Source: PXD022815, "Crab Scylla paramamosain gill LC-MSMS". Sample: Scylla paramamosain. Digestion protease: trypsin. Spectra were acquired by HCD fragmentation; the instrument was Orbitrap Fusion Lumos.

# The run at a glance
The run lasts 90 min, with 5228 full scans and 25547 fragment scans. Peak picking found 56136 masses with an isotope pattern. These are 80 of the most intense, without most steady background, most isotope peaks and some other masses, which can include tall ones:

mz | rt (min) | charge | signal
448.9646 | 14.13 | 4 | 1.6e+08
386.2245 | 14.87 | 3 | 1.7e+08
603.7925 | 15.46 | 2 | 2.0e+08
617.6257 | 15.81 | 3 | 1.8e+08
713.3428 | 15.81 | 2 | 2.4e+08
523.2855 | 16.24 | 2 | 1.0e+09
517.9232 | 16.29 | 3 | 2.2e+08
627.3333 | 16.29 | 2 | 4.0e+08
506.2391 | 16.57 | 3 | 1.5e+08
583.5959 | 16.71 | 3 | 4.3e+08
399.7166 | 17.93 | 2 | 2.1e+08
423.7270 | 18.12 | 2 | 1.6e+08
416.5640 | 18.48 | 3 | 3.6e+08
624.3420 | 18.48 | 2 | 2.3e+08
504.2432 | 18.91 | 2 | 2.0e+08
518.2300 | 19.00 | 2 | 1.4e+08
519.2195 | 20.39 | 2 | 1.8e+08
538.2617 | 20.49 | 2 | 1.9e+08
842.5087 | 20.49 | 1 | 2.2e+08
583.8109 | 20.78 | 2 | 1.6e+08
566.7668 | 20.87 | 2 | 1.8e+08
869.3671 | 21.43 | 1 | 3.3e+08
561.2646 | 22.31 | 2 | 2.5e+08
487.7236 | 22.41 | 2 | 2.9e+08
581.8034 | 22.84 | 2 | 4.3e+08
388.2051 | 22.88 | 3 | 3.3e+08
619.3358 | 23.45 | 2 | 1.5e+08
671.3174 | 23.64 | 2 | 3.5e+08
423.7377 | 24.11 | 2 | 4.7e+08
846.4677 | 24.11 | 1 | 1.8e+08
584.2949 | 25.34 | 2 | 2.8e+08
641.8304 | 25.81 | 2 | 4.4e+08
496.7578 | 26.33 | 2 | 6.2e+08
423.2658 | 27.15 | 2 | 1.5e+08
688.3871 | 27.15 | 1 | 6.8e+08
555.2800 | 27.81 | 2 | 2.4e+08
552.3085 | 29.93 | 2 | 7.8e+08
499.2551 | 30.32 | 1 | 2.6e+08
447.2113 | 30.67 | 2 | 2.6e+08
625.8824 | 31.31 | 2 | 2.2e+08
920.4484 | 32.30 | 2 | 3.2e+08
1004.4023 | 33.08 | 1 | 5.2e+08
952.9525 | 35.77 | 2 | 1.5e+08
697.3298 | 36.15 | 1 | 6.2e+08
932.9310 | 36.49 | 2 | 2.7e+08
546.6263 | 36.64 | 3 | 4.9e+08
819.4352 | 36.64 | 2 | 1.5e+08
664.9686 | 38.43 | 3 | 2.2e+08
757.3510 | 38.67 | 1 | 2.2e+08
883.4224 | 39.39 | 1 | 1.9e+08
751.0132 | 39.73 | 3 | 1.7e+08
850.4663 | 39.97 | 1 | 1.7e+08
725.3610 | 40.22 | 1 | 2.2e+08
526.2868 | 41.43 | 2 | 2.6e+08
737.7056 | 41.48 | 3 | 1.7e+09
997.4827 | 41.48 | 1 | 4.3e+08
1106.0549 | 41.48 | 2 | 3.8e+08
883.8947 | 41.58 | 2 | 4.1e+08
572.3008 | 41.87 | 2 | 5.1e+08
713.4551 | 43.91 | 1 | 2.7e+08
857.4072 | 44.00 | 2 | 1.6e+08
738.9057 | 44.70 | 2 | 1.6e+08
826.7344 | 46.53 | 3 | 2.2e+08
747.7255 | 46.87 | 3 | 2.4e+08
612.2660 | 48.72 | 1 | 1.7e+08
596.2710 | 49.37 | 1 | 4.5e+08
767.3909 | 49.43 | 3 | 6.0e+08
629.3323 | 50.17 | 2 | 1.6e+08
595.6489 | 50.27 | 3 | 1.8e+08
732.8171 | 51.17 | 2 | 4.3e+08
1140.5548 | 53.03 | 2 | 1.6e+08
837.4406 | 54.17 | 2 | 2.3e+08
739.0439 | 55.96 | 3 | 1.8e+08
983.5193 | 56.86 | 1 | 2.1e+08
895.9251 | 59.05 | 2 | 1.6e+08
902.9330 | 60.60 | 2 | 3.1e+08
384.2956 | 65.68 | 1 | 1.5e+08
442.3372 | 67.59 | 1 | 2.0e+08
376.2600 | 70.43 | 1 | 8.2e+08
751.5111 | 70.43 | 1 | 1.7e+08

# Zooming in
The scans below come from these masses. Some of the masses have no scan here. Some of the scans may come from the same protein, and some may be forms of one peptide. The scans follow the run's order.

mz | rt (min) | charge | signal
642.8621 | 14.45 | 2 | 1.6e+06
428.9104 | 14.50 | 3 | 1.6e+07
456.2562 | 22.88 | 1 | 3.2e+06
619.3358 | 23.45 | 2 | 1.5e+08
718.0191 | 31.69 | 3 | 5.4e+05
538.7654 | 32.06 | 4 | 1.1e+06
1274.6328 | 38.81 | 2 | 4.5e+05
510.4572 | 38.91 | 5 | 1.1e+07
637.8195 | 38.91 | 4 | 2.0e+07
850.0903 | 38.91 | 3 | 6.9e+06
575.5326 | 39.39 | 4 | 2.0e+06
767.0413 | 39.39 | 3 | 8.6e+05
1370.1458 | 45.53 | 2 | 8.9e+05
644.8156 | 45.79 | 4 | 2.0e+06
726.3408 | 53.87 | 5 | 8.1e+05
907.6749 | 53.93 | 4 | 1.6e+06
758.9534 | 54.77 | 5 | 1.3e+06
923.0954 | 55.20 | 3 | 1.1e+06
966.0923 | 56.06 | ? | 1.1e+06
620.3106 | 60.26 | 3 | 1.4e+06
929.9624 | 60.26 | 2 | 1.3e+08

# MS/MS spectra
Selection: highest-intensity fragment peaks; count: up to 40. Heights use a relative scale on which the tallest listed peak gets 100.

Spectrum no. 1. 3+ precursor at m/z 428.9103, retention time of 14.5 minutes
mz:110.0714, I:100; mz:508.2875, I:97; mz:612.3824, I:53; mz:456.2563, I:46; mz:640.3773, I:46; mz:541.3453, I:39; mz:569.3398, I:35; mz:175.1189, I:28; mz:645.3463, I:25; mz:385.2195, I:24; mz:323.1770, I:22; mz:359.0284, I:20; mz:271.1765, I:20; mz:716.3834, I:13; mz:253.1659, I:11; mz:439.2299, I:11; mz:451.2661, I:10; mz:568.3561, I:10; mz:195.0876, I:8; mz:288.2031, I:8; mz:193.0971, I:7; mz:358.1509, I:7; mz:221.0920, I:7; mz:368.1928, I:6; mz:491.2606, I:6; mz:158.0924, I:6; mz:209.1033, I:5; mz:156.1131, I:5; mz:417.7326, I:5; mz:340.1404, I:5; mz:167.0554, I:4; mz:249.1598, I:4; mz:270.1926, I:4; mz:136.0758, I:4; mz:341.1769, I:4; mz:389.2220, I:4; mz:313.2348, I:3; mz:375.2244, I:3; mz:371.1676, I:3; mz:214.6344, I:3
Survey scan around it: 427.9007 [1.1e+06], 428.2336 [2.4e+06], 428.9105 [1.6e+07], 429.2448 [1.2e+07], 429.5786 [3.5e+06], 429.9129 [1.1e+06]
Candidate: IRDAIAHGYIR (confidence 99%)
From: Tyrosinase copper-binding domain-containing protein (O3P69_015327, A0AAW0T520)
Interpreted peaks: imm(H) (110.0714), imm(Y) (136.0758), y1-NH3 (158.0924), y1 (175.1189), int GY-CO (193.0971), int HG (195.0876), int AH (209.1033), int GY (221.0920), b2-NH3 (253.1659), b2 (270.1926), y2-NH3 (271.1765), y2 (288.2031), y5^2 (323.1770), int HGY (358.1509), b3-NH3 (368.1928), b3 (385.2195), b7^2 (389.2220), b8^2 (417.7326), b4-NH3 (439.2299), y3 (451.2661), b4 (456.2563), y4-NH3 (491.2606), y4 (508.2875), a5 (541.3453), b5 (569.3398), a6 (612.3824), b6 (640.3773), y5 (645.3463), y6 (716.3834)

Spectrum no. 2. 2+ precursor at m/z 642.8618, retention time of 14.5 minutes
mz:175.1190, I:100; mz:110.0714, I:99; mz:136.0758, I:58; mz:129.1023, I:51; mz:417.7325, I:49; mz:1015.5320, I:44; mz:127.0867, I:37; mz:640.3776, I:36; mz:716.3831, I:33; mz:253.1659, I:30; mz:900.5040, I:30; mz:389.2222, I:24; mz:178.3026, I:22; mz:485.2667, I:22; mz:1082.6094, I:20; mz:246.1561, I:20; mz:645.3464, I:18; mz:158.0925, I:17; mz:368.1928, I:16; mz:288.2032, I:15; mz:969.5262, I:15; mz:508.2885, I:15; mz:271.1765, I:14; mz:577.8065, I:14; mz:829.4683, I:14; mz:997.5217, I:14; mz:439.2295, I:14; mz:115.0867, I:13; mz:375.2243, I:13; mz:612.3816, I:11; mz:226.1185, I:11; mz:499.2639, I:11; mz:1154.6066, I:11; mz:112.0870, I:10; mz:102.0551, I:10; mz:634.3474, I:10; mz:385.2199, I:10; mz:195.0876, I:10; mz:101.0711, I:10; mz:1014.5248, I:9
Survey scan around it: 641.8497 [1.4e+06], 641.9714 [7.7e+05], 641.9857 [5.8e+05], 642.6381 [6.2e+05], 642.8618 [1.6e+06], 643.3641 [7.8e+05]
The same neutral mass as scan 1, at another charge and at about the same time. Shared peaks include that scan's b6, b7^2, b8^2, y1, y2, y4, y5 and y6.
Candidate: IRDAIAHGYIR (confidence 99%)
From: Tyrosinase copper-binding domain-containing protein (O3P69_015327, A0AAW0T520)
Interpreted peaks: imm(H) (110.0714), imm(R-NH3) (112.0870), imm(Y) (136.0758), y1-NH3 (158.0925), y1 (175.1190), int HG (195.0876), b2-NH3 (253.1659), y2-NH3 (271.1765), y2 (288.2032), b3-NH3 (368.1928), b3 (385.2199), b7^2 (389.2222), b8^2 (417.7325), b4-NH3 (439.2295), b9^2 (499.2639), y4 (508.2885), y10-NH3^2 (577.8065), a6 (612.3816), prec-NH3^2 (634.3474), b6 (640.3776), y5 (645.3464), y6 (716.3831), y7 (829.4683), y8 (900.5040), a9 (969.5262), b9 (997.5217), y9 (1015.5320), y10-NH3 (1154.6066)

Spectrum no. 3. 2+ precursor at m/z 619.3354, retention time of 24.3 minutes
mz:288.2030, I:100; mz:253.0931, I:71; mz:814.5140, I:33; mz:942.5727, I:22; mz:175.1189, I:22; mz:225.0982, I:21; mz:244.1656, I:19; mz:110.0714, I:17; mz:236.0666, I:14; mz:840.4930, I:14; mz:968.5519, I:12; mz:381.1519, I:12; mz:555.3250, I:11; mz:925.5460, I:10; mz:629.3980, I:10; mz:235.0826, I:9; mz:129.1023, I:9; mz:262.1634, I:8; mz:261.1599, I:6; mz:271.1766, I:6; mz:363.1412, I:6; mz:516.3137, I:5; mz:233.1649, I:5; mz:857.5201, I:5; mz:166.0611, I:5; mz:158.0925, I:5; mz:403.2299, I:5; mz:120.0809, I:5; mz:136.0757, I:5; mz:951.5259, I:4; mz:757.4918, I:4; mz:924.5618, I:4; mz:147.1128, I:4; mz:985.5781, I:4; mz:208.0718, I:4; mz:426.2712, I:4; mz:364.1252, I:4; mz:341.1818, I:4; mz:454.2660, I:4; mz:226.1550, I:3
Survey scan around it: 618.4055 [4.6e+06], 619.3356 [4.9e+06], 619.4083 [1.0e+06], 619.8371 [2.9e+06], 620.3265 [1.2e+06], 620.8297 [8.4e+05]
Candidate: DHQGK[Carbamyl]IIDLR (confidence 65%)
From: Tyrosinase copper-binding domain-containing protein (O3P69_015327, A0AAW0T520), if the peptide is right
Interpreted peaks: imm(H) (110.0714), y1-NH3 (158.0925), y1 (175.1189), a2 (225.0982), b2-H2O (235.0826), b2 (253.0931), y2-NH3 (271.1766), y2 (288.2030), b3-H2O (363.1412), b3-NH3 (364.1252), b3 (381.1519), y3 (403.2299), y4 (516.3137), y5 (629.3980), y7-NH3 (840.4930), y7 (857.5201), y8-NH3 (968.5519), y8 (985.5781)

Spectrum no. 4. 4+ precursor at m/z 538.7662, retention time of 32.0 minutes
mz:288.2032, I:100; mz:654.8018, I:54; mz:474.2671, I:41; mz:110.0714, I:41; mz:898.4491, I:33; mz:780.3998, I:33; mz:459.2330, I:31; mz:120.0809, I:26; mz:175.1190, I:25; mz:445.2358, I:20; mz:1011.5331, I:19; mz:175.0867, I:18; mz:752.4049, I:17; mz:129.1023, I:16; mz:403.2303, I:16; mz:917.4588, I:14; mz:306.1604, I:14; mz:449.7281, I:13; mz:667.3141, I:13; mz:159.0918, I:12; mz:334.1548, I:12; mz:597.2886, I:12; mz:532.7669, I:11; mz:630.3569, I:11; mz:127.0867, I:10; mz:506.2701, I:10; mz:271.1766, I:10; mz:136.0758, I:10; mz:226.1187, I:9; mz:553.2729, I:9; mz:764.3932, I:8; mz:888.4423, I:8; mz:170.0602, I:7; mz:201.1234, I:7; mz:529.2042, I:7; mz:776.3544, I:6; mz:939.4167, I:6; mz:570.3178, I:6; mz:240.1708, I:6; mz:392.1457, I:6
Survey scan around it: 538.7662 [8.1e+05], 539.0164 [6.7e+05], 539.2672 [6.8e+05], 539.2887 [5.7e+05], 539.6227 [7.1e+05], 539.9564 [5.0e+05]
Candidate: PSRPDNIHFEDVDGVADIR (confidence 99%)
From: Tyrosinase copper-binding domain-containing protein (O3P69_015327, A0AAW0T520)
Interpreted peaks: imm(H) (110.0714), imm(F) (120.0809), y1 (175.1190), y2-NH3 (271.1766), y2 (288.2032), int FED (392.1457), y3 (403.2303), b8^2 (459.2330), y4 (474.2671), int HFED (529.2042), b9^2 (532.7669), b5 (553.2729), b10^2 (597.2886), y6 (630.3569), b11^2 (654.8018), b6 (667.3141), a7 (752.4049), b7 (780.3998), b8 (917.4588)

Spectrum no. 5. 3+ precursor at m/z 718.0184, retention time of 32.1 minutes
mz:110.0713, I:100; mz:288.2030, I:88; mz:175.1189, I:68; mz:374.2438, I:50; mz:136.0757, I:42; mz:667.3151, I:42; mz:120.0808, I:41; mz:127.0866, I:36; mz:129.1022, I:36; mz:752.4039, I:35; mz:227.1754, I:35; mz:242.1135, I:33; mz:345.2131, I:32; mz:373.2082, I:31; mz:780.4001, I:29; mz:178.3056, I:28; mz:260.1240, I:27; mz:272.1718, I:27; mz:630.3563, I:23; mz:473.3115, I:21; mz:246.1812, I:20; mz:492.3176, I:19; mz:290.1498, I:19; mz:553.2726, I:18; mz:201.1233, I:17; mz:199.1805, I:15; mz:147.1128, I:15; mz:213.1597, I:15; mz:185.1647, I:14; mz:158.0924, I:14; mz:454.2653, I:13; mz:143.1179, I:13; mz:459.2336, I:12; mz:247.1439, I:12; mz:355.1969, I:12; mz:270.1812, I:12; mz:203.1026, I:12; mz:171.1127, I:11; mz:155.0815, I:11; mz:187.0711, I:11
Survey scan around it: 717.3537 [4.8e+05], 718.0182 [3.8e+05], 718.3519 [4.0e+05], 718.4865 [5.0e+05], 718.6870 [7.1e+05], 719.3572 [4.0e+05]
The same neutral mass as scan 4, in a different charge state and at about the same time. The peaks in common include that scan's b5, b6, b7, b8^2, y1, y2 and y6.
Candidate: PSRPDNIHFEDVDGVADIR (confidence 90%)
From: Tyrosinase copper-binding domain-containing protein (O3P69_015327, A0AAW0T520)
Interpreted peaks: imm(H) (110.0713), imm(F) (120.0808), y1-NH3 (158.0924), y1 (175.1189), y2 (288.2030), b8^2 (459.2336), b5 (553.2726), y6 (630.3563), b6 (667.3151), a7 (752.4039), b7 (780.4001)

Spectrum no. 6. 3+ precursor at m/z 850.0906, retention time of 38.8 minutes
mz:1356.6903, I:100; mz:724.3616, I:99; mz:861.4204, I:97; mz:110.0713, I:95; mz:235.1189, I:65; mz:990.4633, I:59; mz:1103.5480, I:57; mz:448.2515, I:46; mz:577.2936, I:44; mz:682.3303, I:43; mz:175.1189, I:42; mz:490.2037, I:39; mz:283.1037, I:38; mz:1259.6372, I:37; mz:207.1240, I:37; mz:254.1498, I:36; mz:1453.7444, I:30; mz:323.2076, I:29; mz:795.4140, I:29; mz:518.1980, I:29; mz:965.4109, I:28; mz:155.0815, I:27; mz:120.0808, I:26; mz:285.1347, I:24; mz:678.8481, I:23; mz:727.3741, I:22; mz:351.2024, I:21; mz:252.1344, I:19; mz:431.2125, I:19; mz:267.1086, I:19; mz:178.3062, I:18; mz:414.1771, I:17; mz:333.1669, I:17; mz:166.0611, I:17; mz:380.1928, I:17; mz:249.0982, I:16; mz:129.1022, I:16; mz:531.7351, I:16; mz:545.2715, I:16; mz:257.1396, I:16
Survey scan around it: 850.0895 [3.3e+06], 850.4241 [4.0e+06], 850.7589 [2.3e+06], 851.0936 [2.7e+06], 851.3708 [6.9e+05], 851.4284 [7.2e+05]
Candidate: QGDPHGKFDLPPGVLEHFETATR (confidence 90%)
From: Tyrosinase copper-binding domain-containing protein (O3P69_015327, A0AAW0T520)
Interpreted peaks: imm(H) (110.0713), imm(F) (120.0808), int PG (155.0815), y1 (175.1189), int PH-CO (207.1240), int PH (235.1189), int EH-H2O (249.0982), int PPG (252.1344), int PGV (254.1498), int HF-CO (257.1396), int EH (267.1086), b3-H2O (283.1037), int HF (285.1347), int PPGV (351.2024), int LEH (380.1928), int EHF (414.1771), y7^2 (431.2125), y4 (448.2515), b5-NH3 (518.1980), y5 (577.2936), y12^2 (678.8481), int PHGKFD (682.3303), y6 (724.3616), y13^2 (727.3741), y7 (861.4204), b9-NH3 (965.4109), y8 (990.4633), y9 (1103.5480), y11 (1259.6372), y12 (1356.6903), y13 (1453.7444)

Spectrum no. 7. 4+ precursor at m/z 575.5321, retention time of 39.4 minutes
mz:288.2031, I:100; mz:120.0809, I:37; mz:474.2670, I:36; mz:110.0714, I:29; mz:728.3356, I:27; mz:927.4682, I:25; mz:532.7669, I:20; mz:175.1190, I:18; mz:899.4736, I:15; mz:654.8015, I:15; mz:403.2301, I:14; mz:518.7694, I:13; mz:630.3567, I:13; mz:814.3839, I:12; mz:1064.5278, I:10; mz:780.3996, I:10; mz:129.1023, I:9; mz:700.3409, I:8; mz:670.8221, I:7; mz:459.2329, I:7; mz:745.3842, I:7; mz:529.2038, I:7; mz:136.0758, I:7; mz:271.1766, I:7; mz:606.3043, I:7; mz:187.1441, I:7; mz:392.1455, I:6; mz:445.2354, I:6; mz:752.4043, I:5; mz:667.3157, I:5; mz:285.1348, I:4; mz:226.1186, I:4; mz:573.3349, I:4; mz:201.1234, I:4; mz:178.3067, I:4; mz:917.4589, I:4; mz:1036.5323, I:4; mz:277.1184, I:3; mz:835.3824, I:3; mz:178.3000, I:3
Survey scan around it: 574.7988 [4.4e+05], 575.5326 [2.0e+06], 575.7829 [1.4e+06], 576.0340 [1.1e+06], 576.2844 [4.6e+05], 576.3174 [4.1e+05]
Compared with scan 4, the neutral mass is about 147.06 Da heavier. Recurring here: scan 4's y1, y2, y3, y4 and y6. Moved by the same mass, divided by the ion's charge: that scan's b5 to 700.3409 (b6 here), b6 to 814.3839 (b7 here), b7 to 927.4682 (b8 here), b8 to 1064.5278 (b9 here), b8^2 to 532.7669 (b9^2 here).
Candidate: FPSRPDNIHFEDVDGVADIR (confidence 99%)
From: Tyrosinase copper-binding domain-containing protein (O3P69_015327, A0AAW0T520)
Interpreted peaks: imm(H) (110.0714), imm(F) (120.0809), y1 (175.1190), y2-NH3 (271.1766), int FE (277.1184), int HF (285.1348), y2 (288.2031), int FED (392.1455), y3 (403.2301), y4 (474.2670), int HFED (529.2038), b9^2 (532.7669), y5 (573.3349), b10^2 (606.3043), y6 (630.3567), int PSRPDN (667.3157), b11^2 (670.8221), b6 (700.3409), b12^2 (728.3356), y7 (745.3842), b7 (814.3839), b14^2 (835.3824), a8 (899.4736), b8 (927.4682), a9 (1036.5323), b9 (1064.5278)

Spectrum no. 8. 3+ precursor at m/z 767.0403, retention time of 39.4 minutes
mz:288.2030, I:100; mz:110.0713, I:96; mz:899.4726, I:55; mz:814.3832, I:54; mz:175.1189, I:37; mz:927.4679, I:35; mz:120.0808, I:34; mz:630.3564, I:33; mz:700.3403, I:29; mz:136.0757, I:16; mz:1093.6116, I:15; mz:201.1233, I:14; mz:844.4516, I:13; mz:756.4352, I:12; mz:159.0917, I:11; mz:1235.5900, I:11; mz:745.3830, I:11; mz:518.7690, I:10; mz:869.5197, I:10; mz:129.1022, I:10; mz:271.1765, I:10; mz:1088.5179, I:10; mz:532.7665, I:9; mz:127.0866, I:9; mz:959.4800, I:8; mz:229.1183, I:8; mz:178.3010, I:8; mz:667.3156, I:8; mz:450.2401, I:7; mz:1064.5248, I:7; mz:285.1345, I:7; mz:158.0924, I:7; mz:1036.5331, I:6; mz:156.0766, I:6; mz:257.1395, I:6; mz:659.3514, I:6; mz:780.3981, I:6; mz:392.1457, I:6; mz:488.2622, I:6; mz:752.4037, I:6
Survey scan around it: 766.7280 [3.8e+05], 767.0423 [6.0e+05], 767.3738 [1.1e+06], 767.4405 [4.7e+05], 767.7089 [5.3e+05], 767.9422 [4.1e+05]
Same neutral mass as scan 7, in a different charge state and at about the same time. The peaks in common include that scan's b7, b8, b9, b9^2, y1, y2, y6 and y7.
Candidate: FPSRPDNIHFEDVDGVADIR (confidence 99%)
From: Tyrosinase copper-binding domain-containing protein (O3P69_015327, A0AAW0T520)
Interpreted peaks: imm(H) (110.0713), imm(F) (120.0808), y1-NH3 (158.0924), y1 (175.1189), int DI-CO (201.1233), int DI (229.1183), int HF-CO (257.1395), y2-NH3 (271.1765), int HF (285.1345), y2 (288.2030), int FED (392.1457), b4 (488.2622), b9^2 (532.7665), y6 (630.3564), int PSRPDN (667.3156), b6 (700.3403), y7 (745.3830), b7 (814.3832), y8 (844.4516), a8 (899.4726), b8 (927.4679), y9 (959.4800), a9 (1036.5331), b9 (1064.5248), y10 (1088.5179), y11 (1235.5900)

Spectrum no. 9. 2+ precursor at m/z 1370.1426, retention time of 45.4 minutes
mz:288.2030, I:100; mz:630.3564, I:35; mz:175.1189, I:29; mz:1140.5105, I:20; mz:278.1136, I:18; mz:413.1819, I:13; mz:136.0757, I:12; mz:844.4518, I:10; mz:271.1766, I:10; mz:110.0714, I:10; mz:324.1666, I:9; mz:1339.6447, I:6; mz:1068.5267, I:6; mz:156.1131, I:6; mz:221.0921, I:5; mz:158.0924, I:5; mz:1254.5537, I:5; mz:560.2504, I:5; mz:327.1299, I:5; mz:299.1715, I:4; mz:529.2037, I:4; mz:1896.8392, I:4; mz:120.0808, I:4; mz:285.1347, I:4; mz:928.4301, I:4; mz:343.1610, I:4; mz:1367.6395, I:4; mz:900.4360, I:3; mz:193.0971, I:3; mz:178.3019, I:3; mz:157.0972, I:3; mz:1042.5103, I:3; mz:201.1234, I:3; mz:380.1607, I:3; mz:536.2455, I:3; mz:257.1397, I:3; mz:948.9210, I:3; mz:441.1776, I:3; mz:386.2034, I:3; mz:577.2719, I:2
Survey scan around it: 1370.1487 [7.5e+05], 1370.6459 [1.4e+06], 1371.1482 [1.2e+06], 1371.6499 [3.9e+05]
Against scan 7, the neutral mass is about 440.17 Da heavier. The peaks in common include that scan's y1, y2 and y6. Shifted by that mass: that scan's b6 to 1140.5105 (b10 here), b7 to 1254.5537 (b11 here), b8 to 1367.6395 (b12 here).
Candidate: YGGYFPSRPDNIHFEDVDGVADIR (confidence 90%)
From: Tyrosinase copper-binding domain-containing protein (O3P69_015327, A0AAW0T520)
Interpreted peaks: imm(H) (110.0714), imm(F) (120.0808), imm(Y) (136.0757), int GV (157.0972), y1-NH3 (158.0924), y1 (175.1189), a2 (193.0971), b2 (221.0921), int HF-CO (257.1397), y2-NH3 (271.1766), b3 (278.1136), int HF (285.1347), y2 (288.2030), int PDN (327.1299), int DNI (343.1610), y3-NH3 (386.2034), a4 (413.1819), b4 (441.1776), int HFED (529.2037), int PDNIH (577.2719), y6 (630.3564), y8 (844.4518), a8 (900.4360), b8 (928.4301), b10 (1140.5105), b11 (1254.5537), a12 (1339.6447), b12 (1367.6395)

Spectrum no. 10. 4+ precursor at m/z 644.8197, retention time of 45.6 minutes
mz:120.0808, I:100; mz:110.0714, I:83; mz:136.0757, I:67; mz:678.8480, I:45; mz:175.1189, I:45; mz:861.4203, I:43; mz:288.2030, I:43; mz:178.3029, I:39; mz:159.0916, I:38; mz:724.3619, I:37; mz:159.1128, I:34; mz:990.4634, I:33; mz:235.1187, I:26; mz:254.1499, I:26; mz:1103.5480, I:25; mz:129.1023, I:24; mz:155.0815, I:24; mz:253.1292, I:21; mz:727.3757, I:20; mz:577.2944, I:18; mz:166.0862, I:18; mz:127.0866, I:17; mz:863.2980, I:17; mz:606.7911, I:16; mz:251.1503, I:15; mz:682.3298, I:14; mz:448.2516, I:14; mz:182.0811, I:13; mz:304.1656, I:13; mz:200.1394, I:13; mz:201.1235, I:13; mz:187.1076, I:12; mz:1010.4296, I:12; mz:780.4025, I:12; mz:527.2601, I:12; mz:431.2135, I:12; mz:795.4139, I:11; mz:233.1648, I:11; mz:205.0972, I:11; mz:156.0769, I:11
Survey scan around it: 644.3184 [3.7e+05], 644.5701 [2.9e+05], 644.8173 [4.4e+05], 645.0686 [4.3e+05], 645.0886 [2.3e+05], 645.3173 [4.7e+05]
Candidate: [Formyl]-QGDPHGKFDLPPGVLEHFETATR (confidence 30%)
From: Tyrosinase copper-binding domain-containing protein (O3P69_015327, A0AAW0T520), if the peptide is right
Interpreted peaks: imm(H) (110.0714), imm(F) (120.0808), int PG-CO (127.0866), int PG (155.0815), y1 (175.1189), int PH (235.1187), int PGV (254.1499), y7^2 (431.2135), y4 (448.2516), int LEHF (527.2601), y5 (577.2944), y12^2 (678.8480), int PHGKFD (682.3298), y6 (724.3619), y13^2 (727.3757), y7 (861.4203), y8 (990.4634), b9 (1010.4296), y9 (1103.5480)

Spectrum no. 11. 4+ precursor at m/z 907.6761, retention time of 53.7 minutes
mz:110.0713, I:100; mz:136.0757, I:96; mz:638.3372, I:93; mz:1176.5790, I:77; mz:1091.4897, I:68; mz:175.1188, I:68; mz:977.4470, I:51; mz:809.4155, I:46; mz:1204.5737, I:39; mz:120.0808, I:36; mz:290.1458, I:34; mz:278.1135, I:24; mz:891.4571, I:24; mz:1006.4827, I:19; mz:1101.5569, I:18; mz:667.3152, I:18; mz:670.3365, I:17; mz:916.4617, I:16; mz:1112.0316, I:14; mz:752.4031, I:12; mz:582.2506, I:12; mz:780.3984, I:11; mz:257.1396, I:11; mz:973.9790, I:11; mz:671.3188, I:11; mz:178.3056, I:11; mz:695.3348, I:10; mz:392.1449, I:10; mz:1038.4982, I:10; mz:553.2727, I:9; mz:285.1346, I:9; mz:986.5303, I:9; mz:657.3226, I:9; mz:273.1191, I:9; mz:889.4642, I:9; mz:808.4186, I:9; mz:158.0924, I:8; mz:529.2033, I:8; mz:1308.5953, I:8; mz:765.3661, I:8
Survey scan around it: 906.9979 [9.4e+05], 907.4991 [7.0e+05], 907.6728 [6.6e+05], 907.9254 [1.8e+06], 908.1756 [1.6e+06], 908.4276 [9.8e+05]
Candidate: GGYFPSRPDNIHFEDVDGVADIRDM[Oxidation]LLYEDR (confidence 90%)
From: Tyrosinase copper-binding domain-containing protein (O3P69_015327, A0AAW0T520)
Interpreted peaks: imm(H) (110.0713), imm(F) (120.0808), imm(Y) (136.0757), y1-NH3 (158.0924), y1 (175.1188), int HF-CO (257.1396), y2-NH3 (273.1191), b3 (278.1135), int HF (285.1346), y2 (290.1458), int FED (392.1449), int HFED (529.2033), int PSRPD (553.2727), y4 (582.2506), y10-CH4SO^2 (638.3372), int PSRPDN (667.3152), y10^2 (670.3365), b12^2 (671.3188), y5 (695.3348), b7 (765.3661), y6 (808.4186), y7-CH4SO (891.4571), b9 (977.4470), y8-CH4SO (1006.4827), b10 (1091.4897), a11 (1176.5790), b11 (1204.5737)

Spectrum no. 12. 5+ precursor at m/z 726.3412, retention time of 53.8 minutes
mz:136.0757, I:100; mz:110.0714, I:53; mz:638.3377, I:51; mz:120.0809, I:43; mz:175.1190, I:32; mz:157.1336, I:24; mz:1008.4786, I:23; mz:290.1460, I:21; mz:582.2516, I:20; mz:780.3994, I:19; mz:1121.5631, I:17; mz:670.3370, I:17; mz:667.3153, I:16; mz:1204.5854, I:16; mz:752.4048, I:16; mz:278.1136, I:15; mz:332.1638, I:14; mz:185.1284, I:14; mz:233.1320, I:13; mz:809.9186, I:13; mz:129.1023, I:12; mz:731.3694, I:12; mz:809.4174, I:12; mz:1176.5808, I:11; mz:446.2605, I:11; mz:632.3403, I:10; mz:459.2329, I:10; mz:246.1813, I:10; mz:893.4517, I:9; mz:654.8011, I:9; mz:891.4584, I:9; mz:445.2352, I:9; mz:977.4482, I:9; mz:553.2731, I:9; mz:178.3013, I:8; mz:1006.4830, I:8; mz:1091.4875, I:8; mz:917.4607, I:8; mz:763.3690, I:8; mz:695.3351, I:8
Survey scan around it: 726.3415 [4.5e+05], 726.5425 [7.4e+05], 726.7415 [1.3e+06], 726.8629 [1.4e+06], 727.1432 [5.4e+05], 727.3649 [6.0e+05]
Same neutral mass as scan 11, at another charge and at about the same time. Shared peaks include scan 11's b9, b10, b11, y1, y2, y4, y5 and y10^2.
Candidate: GGYFPSRPDNIHFEDVDGVADIRDM[Oxidation]LLYEDR (confidence 90%)
From: Tyrosinase copper-binding domain-containing protein (O3P69_015327, A0AAW0T520)
Interpreted peaks: imm(H) (110.0714), imm(F) (120.0809), imm(Y) (136.0757), y1 (175.1190), b3 (278.1136), y2 (290.1460), int PSRPD (553.2731), y4 (582.2516), y10-CH4SO^2 (638.3377), int PSRPDN (667.3153), y10^2 (670.3370), y5 (695.3351), y12-CH4SO^2 (731.3694), y12^2 (763.3690), y7-CH4SO (891.4584), b9 (977.4482), y8-CH4SO (1006.4830), b10 (1091.4875), a11 (1176.5808), b11 (1204.5854)

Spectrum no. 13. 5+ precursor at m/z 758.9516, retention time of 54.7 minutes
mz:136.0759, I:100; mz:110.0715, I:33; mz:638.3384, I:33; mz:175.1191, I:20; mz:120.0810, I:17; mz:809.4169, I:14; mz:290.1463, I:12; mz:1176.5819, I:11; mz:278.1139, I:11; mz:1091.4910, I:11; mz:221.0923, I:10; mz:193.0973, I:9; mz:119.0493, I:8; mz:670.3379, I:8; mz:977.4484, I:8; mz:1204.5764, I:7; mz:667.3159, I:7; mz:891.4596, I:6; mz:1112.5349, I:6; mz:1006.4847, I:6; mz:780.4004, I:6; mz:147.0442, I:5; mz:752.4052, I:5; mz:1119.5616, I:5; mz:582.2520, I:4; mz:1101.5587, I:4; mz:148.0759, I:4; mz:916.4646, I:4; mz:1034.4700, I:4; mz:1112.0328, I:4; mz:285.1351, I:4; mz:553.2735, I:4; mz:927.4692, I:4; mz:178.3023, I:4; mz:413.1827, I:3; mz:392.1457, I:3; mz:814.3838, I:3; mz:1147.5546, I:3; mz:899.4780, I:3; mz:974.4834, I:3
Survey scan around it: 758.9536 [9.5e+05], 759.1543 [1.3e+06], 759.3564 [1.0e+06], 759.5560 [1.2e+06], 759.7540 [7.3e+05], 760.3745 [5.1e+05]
Relative to scan 11, the neutral mass is about 163.05 Da heavier. The peaks in common include scan 11's y1, y2, y4 and y10^2.
Candidate: YGGYFPSRPDNIHFEDVDGVADIRDM[Oxidation]LLYEDR (confidence 60%)
From: Tyrosinase copper-binding domain-containing protein (O3P69_015327, A0AAW0T520), if the peptide is right
Interpreted peaks: imm(H) (110.0715), imm(F) (120.0810), imm(Y) (136.0759), y1 (175.1191), a2 (193.0973), b2 (221.0923), b3 (278.1139), int HF (285.1351), y2 (290.1463), int FED (392.1457), int PSRPD (553.2735), y4 (582.2520), y10-CH4SO^2 (638.3384), int PSRPDN (667.3159), y10^2 (670.3379), y7-CH4SO (891.4596), y8-CH4SO (1006.4847)

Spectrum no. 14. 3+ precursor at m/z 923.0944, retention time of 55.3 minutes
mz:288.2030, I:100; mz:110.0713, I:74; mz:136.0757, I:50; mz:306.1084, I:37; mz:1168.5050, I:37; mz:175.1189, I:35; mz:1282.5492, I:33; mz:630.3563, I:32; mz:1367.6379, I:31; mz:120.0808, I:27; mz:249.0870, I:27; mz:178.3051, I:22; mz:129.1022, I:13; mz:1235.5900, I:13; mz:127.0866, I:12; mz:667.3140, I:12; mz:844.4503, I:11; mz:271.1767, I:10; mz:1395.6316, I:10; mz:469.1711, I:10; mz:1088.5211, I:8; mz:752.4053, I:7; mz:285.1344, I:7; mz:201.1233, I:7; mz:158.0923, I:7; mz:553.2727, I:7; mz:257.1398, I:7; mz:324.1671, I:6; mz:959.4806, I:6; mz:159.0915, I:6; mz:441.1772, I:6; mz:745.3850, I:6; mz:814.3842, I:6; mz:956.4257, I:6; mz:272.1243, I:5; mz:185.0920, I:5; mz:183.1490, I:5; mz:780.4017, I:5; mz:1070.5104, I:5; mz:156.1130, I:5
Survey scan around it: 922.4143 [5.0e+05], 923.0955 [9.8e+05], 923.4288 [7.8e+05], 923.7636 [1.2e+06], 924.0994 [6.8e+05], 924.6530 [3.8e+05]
Against scan 9, the neutral mass is about 27.99 Da heavier. The peaks in common include that scan's y1, y2, y6 and y8. Shifted by that mass: that scan's b2 to 249.0870, b3 to 306.1084, b4 to 469.1711, b8 to 956.4257, b10 to 1168.5050.
Candidate: [Formyl]-YGGYFPSRPDNIHFEDVDGVADIR (confidence 90%)
From: Tyrosinase copper-binding domain-containing protein (O3P69_015327, A0AAW0T520)
Interpreted peaks: imm(H) (110.0713), imm(F) (120.0808), imm(Y) (136.0757), y1-NH3 (158.0923), y1 (175.1189), int PS (185.0920), b2 (249.0870), int HF-CO (257.1398), y2-NH3 (271.1767), int VDG (272.1243), int HF (285.1344), y2 (288.2030), b3 (306.1084), a4 (441.1772), b4 (469.1711), int PSRPD (553.2727), y6 (630.3563), int PSRPDN (667.3140), y7 (745.3850), y8 (844.4503), b8 (956.4257), y9 (959.4806), y10-H2O (1070.5104), y10 (1088.5211), b10 (1168.5050), y11 (1235.5900), b11 (1282.5492), a12 (1367.6379), b12 (1395.6316)

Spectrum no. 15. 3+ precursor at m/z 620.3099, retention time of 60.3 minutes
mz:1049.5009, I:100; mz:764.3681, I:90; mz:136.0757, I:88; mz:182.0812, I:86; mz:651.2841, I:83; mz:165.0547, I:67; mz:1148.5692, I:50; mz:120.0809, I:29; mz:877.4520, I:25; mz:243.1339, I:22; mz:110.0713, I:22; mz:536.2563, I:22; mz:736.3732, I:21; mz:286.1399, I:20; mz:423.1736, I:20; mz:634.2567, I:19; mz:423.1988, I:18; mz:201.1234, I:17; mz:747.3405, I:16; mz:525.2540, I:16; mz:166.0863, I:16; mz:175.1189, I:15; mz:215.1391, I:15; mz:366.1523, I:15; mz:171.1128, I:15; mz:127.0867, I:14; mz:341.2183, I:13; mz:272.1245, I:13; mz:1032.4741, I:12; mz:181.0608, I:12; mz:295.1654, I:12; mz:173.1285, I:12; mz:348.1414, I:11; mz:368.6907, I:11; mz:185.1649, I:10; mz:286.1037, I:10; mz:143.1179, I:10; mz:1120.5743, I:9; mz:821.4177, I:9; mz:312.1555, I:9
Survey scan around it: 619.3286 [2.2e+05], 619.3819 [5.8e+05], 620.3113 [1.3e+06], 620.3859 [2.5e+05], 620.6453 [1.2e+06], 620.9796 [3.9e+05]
Candidate: NNHGIDILGDVIESSLY (confidence 99%)
From: Tyrosinase copper-binding domain-containing protein (O3P69_015327, A0AAW0T520)
Interpreted peaks: imm(H) (110.0713), imm(Y) (136.0757), int GI-CO (143.1179), int GI (171.1128), int SL-CO (173.1285), y1 (182.0812), int SL (201.1234), int IE-CO (215.1391), int IE (243.1339), int GDV (272.1245), int GID (286.1399), y2 (295.1654), b3-H2O (348.1414), b3 (366.1523), b4 (423.1736), int HGID (423.1988), b10^2 (525.2540), b5 (536.2563), b6-NH3 (634.2567), b6 (651.2841), a7 (736.3732), b7-NH3 (747.3405), b7 (764.3681), b8 (877.4520), b10-NH3 (1032.4741), b10 (1049.5009), a11 (1120.5743), b11 (1148.5692)

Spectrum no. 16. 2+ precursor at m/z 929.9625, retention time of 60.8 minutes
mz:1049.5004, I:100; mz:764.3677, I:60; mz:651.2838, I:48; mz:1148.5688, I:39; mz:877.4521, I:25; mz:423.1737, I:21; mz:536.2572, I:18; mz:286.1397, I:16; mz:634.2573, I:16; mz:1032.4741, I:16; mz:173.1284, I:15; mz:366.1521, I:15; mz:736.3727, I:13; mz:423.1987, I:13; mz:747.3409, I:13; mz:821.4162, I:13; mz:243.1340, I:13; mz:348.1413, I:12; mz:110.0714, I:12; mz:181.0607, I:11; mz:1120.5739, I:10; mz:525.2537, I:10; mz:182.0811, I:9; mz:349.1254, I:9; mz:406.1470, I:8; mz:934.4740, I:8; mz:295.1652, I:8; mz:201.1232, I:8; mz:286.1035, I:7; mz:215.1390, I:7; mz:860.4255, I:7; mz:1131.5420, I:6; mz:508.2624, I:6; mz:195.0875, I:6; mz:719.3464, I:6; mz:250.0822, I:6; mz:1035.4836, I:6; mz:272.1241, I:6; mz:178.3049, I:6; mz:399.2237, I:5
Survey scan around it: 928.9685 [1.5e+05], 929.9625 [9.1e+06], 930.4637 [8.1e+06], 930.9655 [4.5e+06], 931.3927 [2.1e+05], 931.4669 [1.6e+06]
Same neutral mass as scan 15, at another charge. Recurring here: scan 15's b6, b7, b8, b10, b10^2, b11, y1 and y2.
Candidate: NNHGIDILGDVIESSLY (confidence 99%)
From: Tyrosinase copper-binding domain-containing protein (O3P69_015327, A0AAW0T520)
Interpreted peaks: imm(H) (110.0714), int SL-CO (173.1284), y1 (182.0811), int HG (195.0875), int SL (201.1232), int IE-CO (215.1390), int IE (243.1340), int GDV (272.1241), int GID (286.1397), y2 (295.1652), b3-H2O (348.1413), b3-NH3 (349.1254), b3 (366.1521), int GIDI (399.2237), b4-NH3 (406.1470), b4 (423.1737), int HGID (423.1987), a5 (508.2624), b10^2 (525.2537), b5 (536.2572), b6-NH3 (634.2573), b6 (651.2838), a7 (736.3727), b7-NH3 (747.3409), b7 (764.3677), b8-NH3 (860.4255), b8 (877.4521), b9 (934.4740), b10-NH3 (1032.4741), b10 (1049.5004), a11 (1120.5739), b11-NH3 (1131.5420), b11 (1148.5688)

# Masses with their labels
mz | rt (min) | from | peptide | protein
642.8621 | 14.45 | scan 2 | IRDAIAHGYIR | Tyrosinase copper-binding domain-containing protein (A0AAW0T520)
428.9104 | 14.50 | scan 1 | IRDAIAHGYIR | Tyrosinase copper-binding domain-containing protein (A0AAW0T520)
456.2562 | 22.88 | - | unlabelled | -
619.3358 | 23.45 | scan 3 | DHQGK[Carbamyl]IIDLR (uncertain) | Tyrosinase copper-binding domain-containing protein (A0AAW0T520), if the peptide is right
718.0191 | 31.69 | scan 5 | PSRPDNIHFEDVDGVADIR | Tyrosinase copper-binding domain-containing protein (A0AAW0T520)
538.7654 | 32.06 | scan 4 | PSRPDNIHFEDVDGVADIR | Tyrosinase copper-binding domain-containing protein (A0AAW0T520)
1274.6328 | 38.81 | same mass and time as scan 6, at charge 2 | QGDPHGKFDLPPGVLEHFETATR | Tyrosinase copper-binding domain-containing protein (A0AAW0T520)
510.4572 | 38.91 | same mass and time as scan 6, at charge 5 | QGDPHGKFDLPPGVLEHFETATR | Tyrosinase copper-binding domain-containing protein (A0AAW0T520)
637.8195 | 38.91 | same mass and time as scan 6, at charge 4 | QGDPHGKFDLPPGVLEHFETATR | Tyrosinase copper-binding domain-containing protein (A0AAW0T520)
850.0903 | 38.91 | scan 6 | QGDPHGKFDLPPGVLEHFETATR | Tyrosinase copper-binding domain-containing protein (A0AAW0T520)
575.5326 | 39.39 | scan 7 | FPSRPDNIHFEDVDGVADIR | Tyrosinase copper-binding domain-containing protein (A0AAW0T520)
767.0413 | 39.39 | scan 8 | FPSRPDNIHFEDVDGVADIR | Tyrosinase copper-binding domain-containing protein (A0AAW0T520)
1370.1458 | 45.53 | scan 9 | YGGYFPSRPDNIHFEDVDGVADIR | Tyrosinase copper-binding domain-containing protein (A0AAW0T520)
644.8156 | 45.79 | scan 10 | [Formyl]-QGDPHGKFDLPPGVLEHFETATR (only a guess) | Tyrosinase copper-binding domain-containing protein (A0AAW0T520), if the peptide is right
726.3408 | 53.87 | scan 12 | GGYFPSRPDNIHFEDVDGVADIRDM[Oxidation]LLYEDR | Tyrosinase copper-binding domain-containing protein (A0AAW0T520)
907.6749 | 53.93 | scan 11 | GGYFPSRPDNIHFEDVDGVADIRDM[Oxidation]LLYEDR | Tyrosinase copper-binding domain-containing protein (A0AAW0T520)
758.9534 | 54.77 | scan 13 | YGGYFPSRPDNIHFEDVDGVADIRDM[Oxidation]LLYEDR (uncertain) | Tyrosinase copper-binding domain-containing protein (A0AAW0T520), if the peptide is right
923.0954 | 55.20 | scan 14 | [Formyl]-YGGYFPSRPDNIHFEDVDGVADIR | Tyrosinase copper-binding domain-containing protein (A0AAW0T520)
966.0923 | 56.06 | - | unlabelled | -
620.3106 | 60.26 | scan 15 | NNHGIDILGDVIESSLY | Tyrosinase copper-binding domain-containing protein (A0AAW0T520)
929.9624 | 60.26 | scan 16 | NNHGIDILGDVIESSLY | Tyrosinase copper-binding domain-containing protein (A0AAW0T520)

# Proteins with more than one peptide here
- Scans 1, 2, 4, 5, 6, 7, 8, 9, 11, 12, 14, 15 and 16: 7 peptides of Tyrosinase copper-binding domain-containing protein (O3P69_015327, A0AAW0T520). These scans cover residues 281-323, 334-350 and 371-393 of its 668 residues. Scans 3, 10 and 13 may belong here too.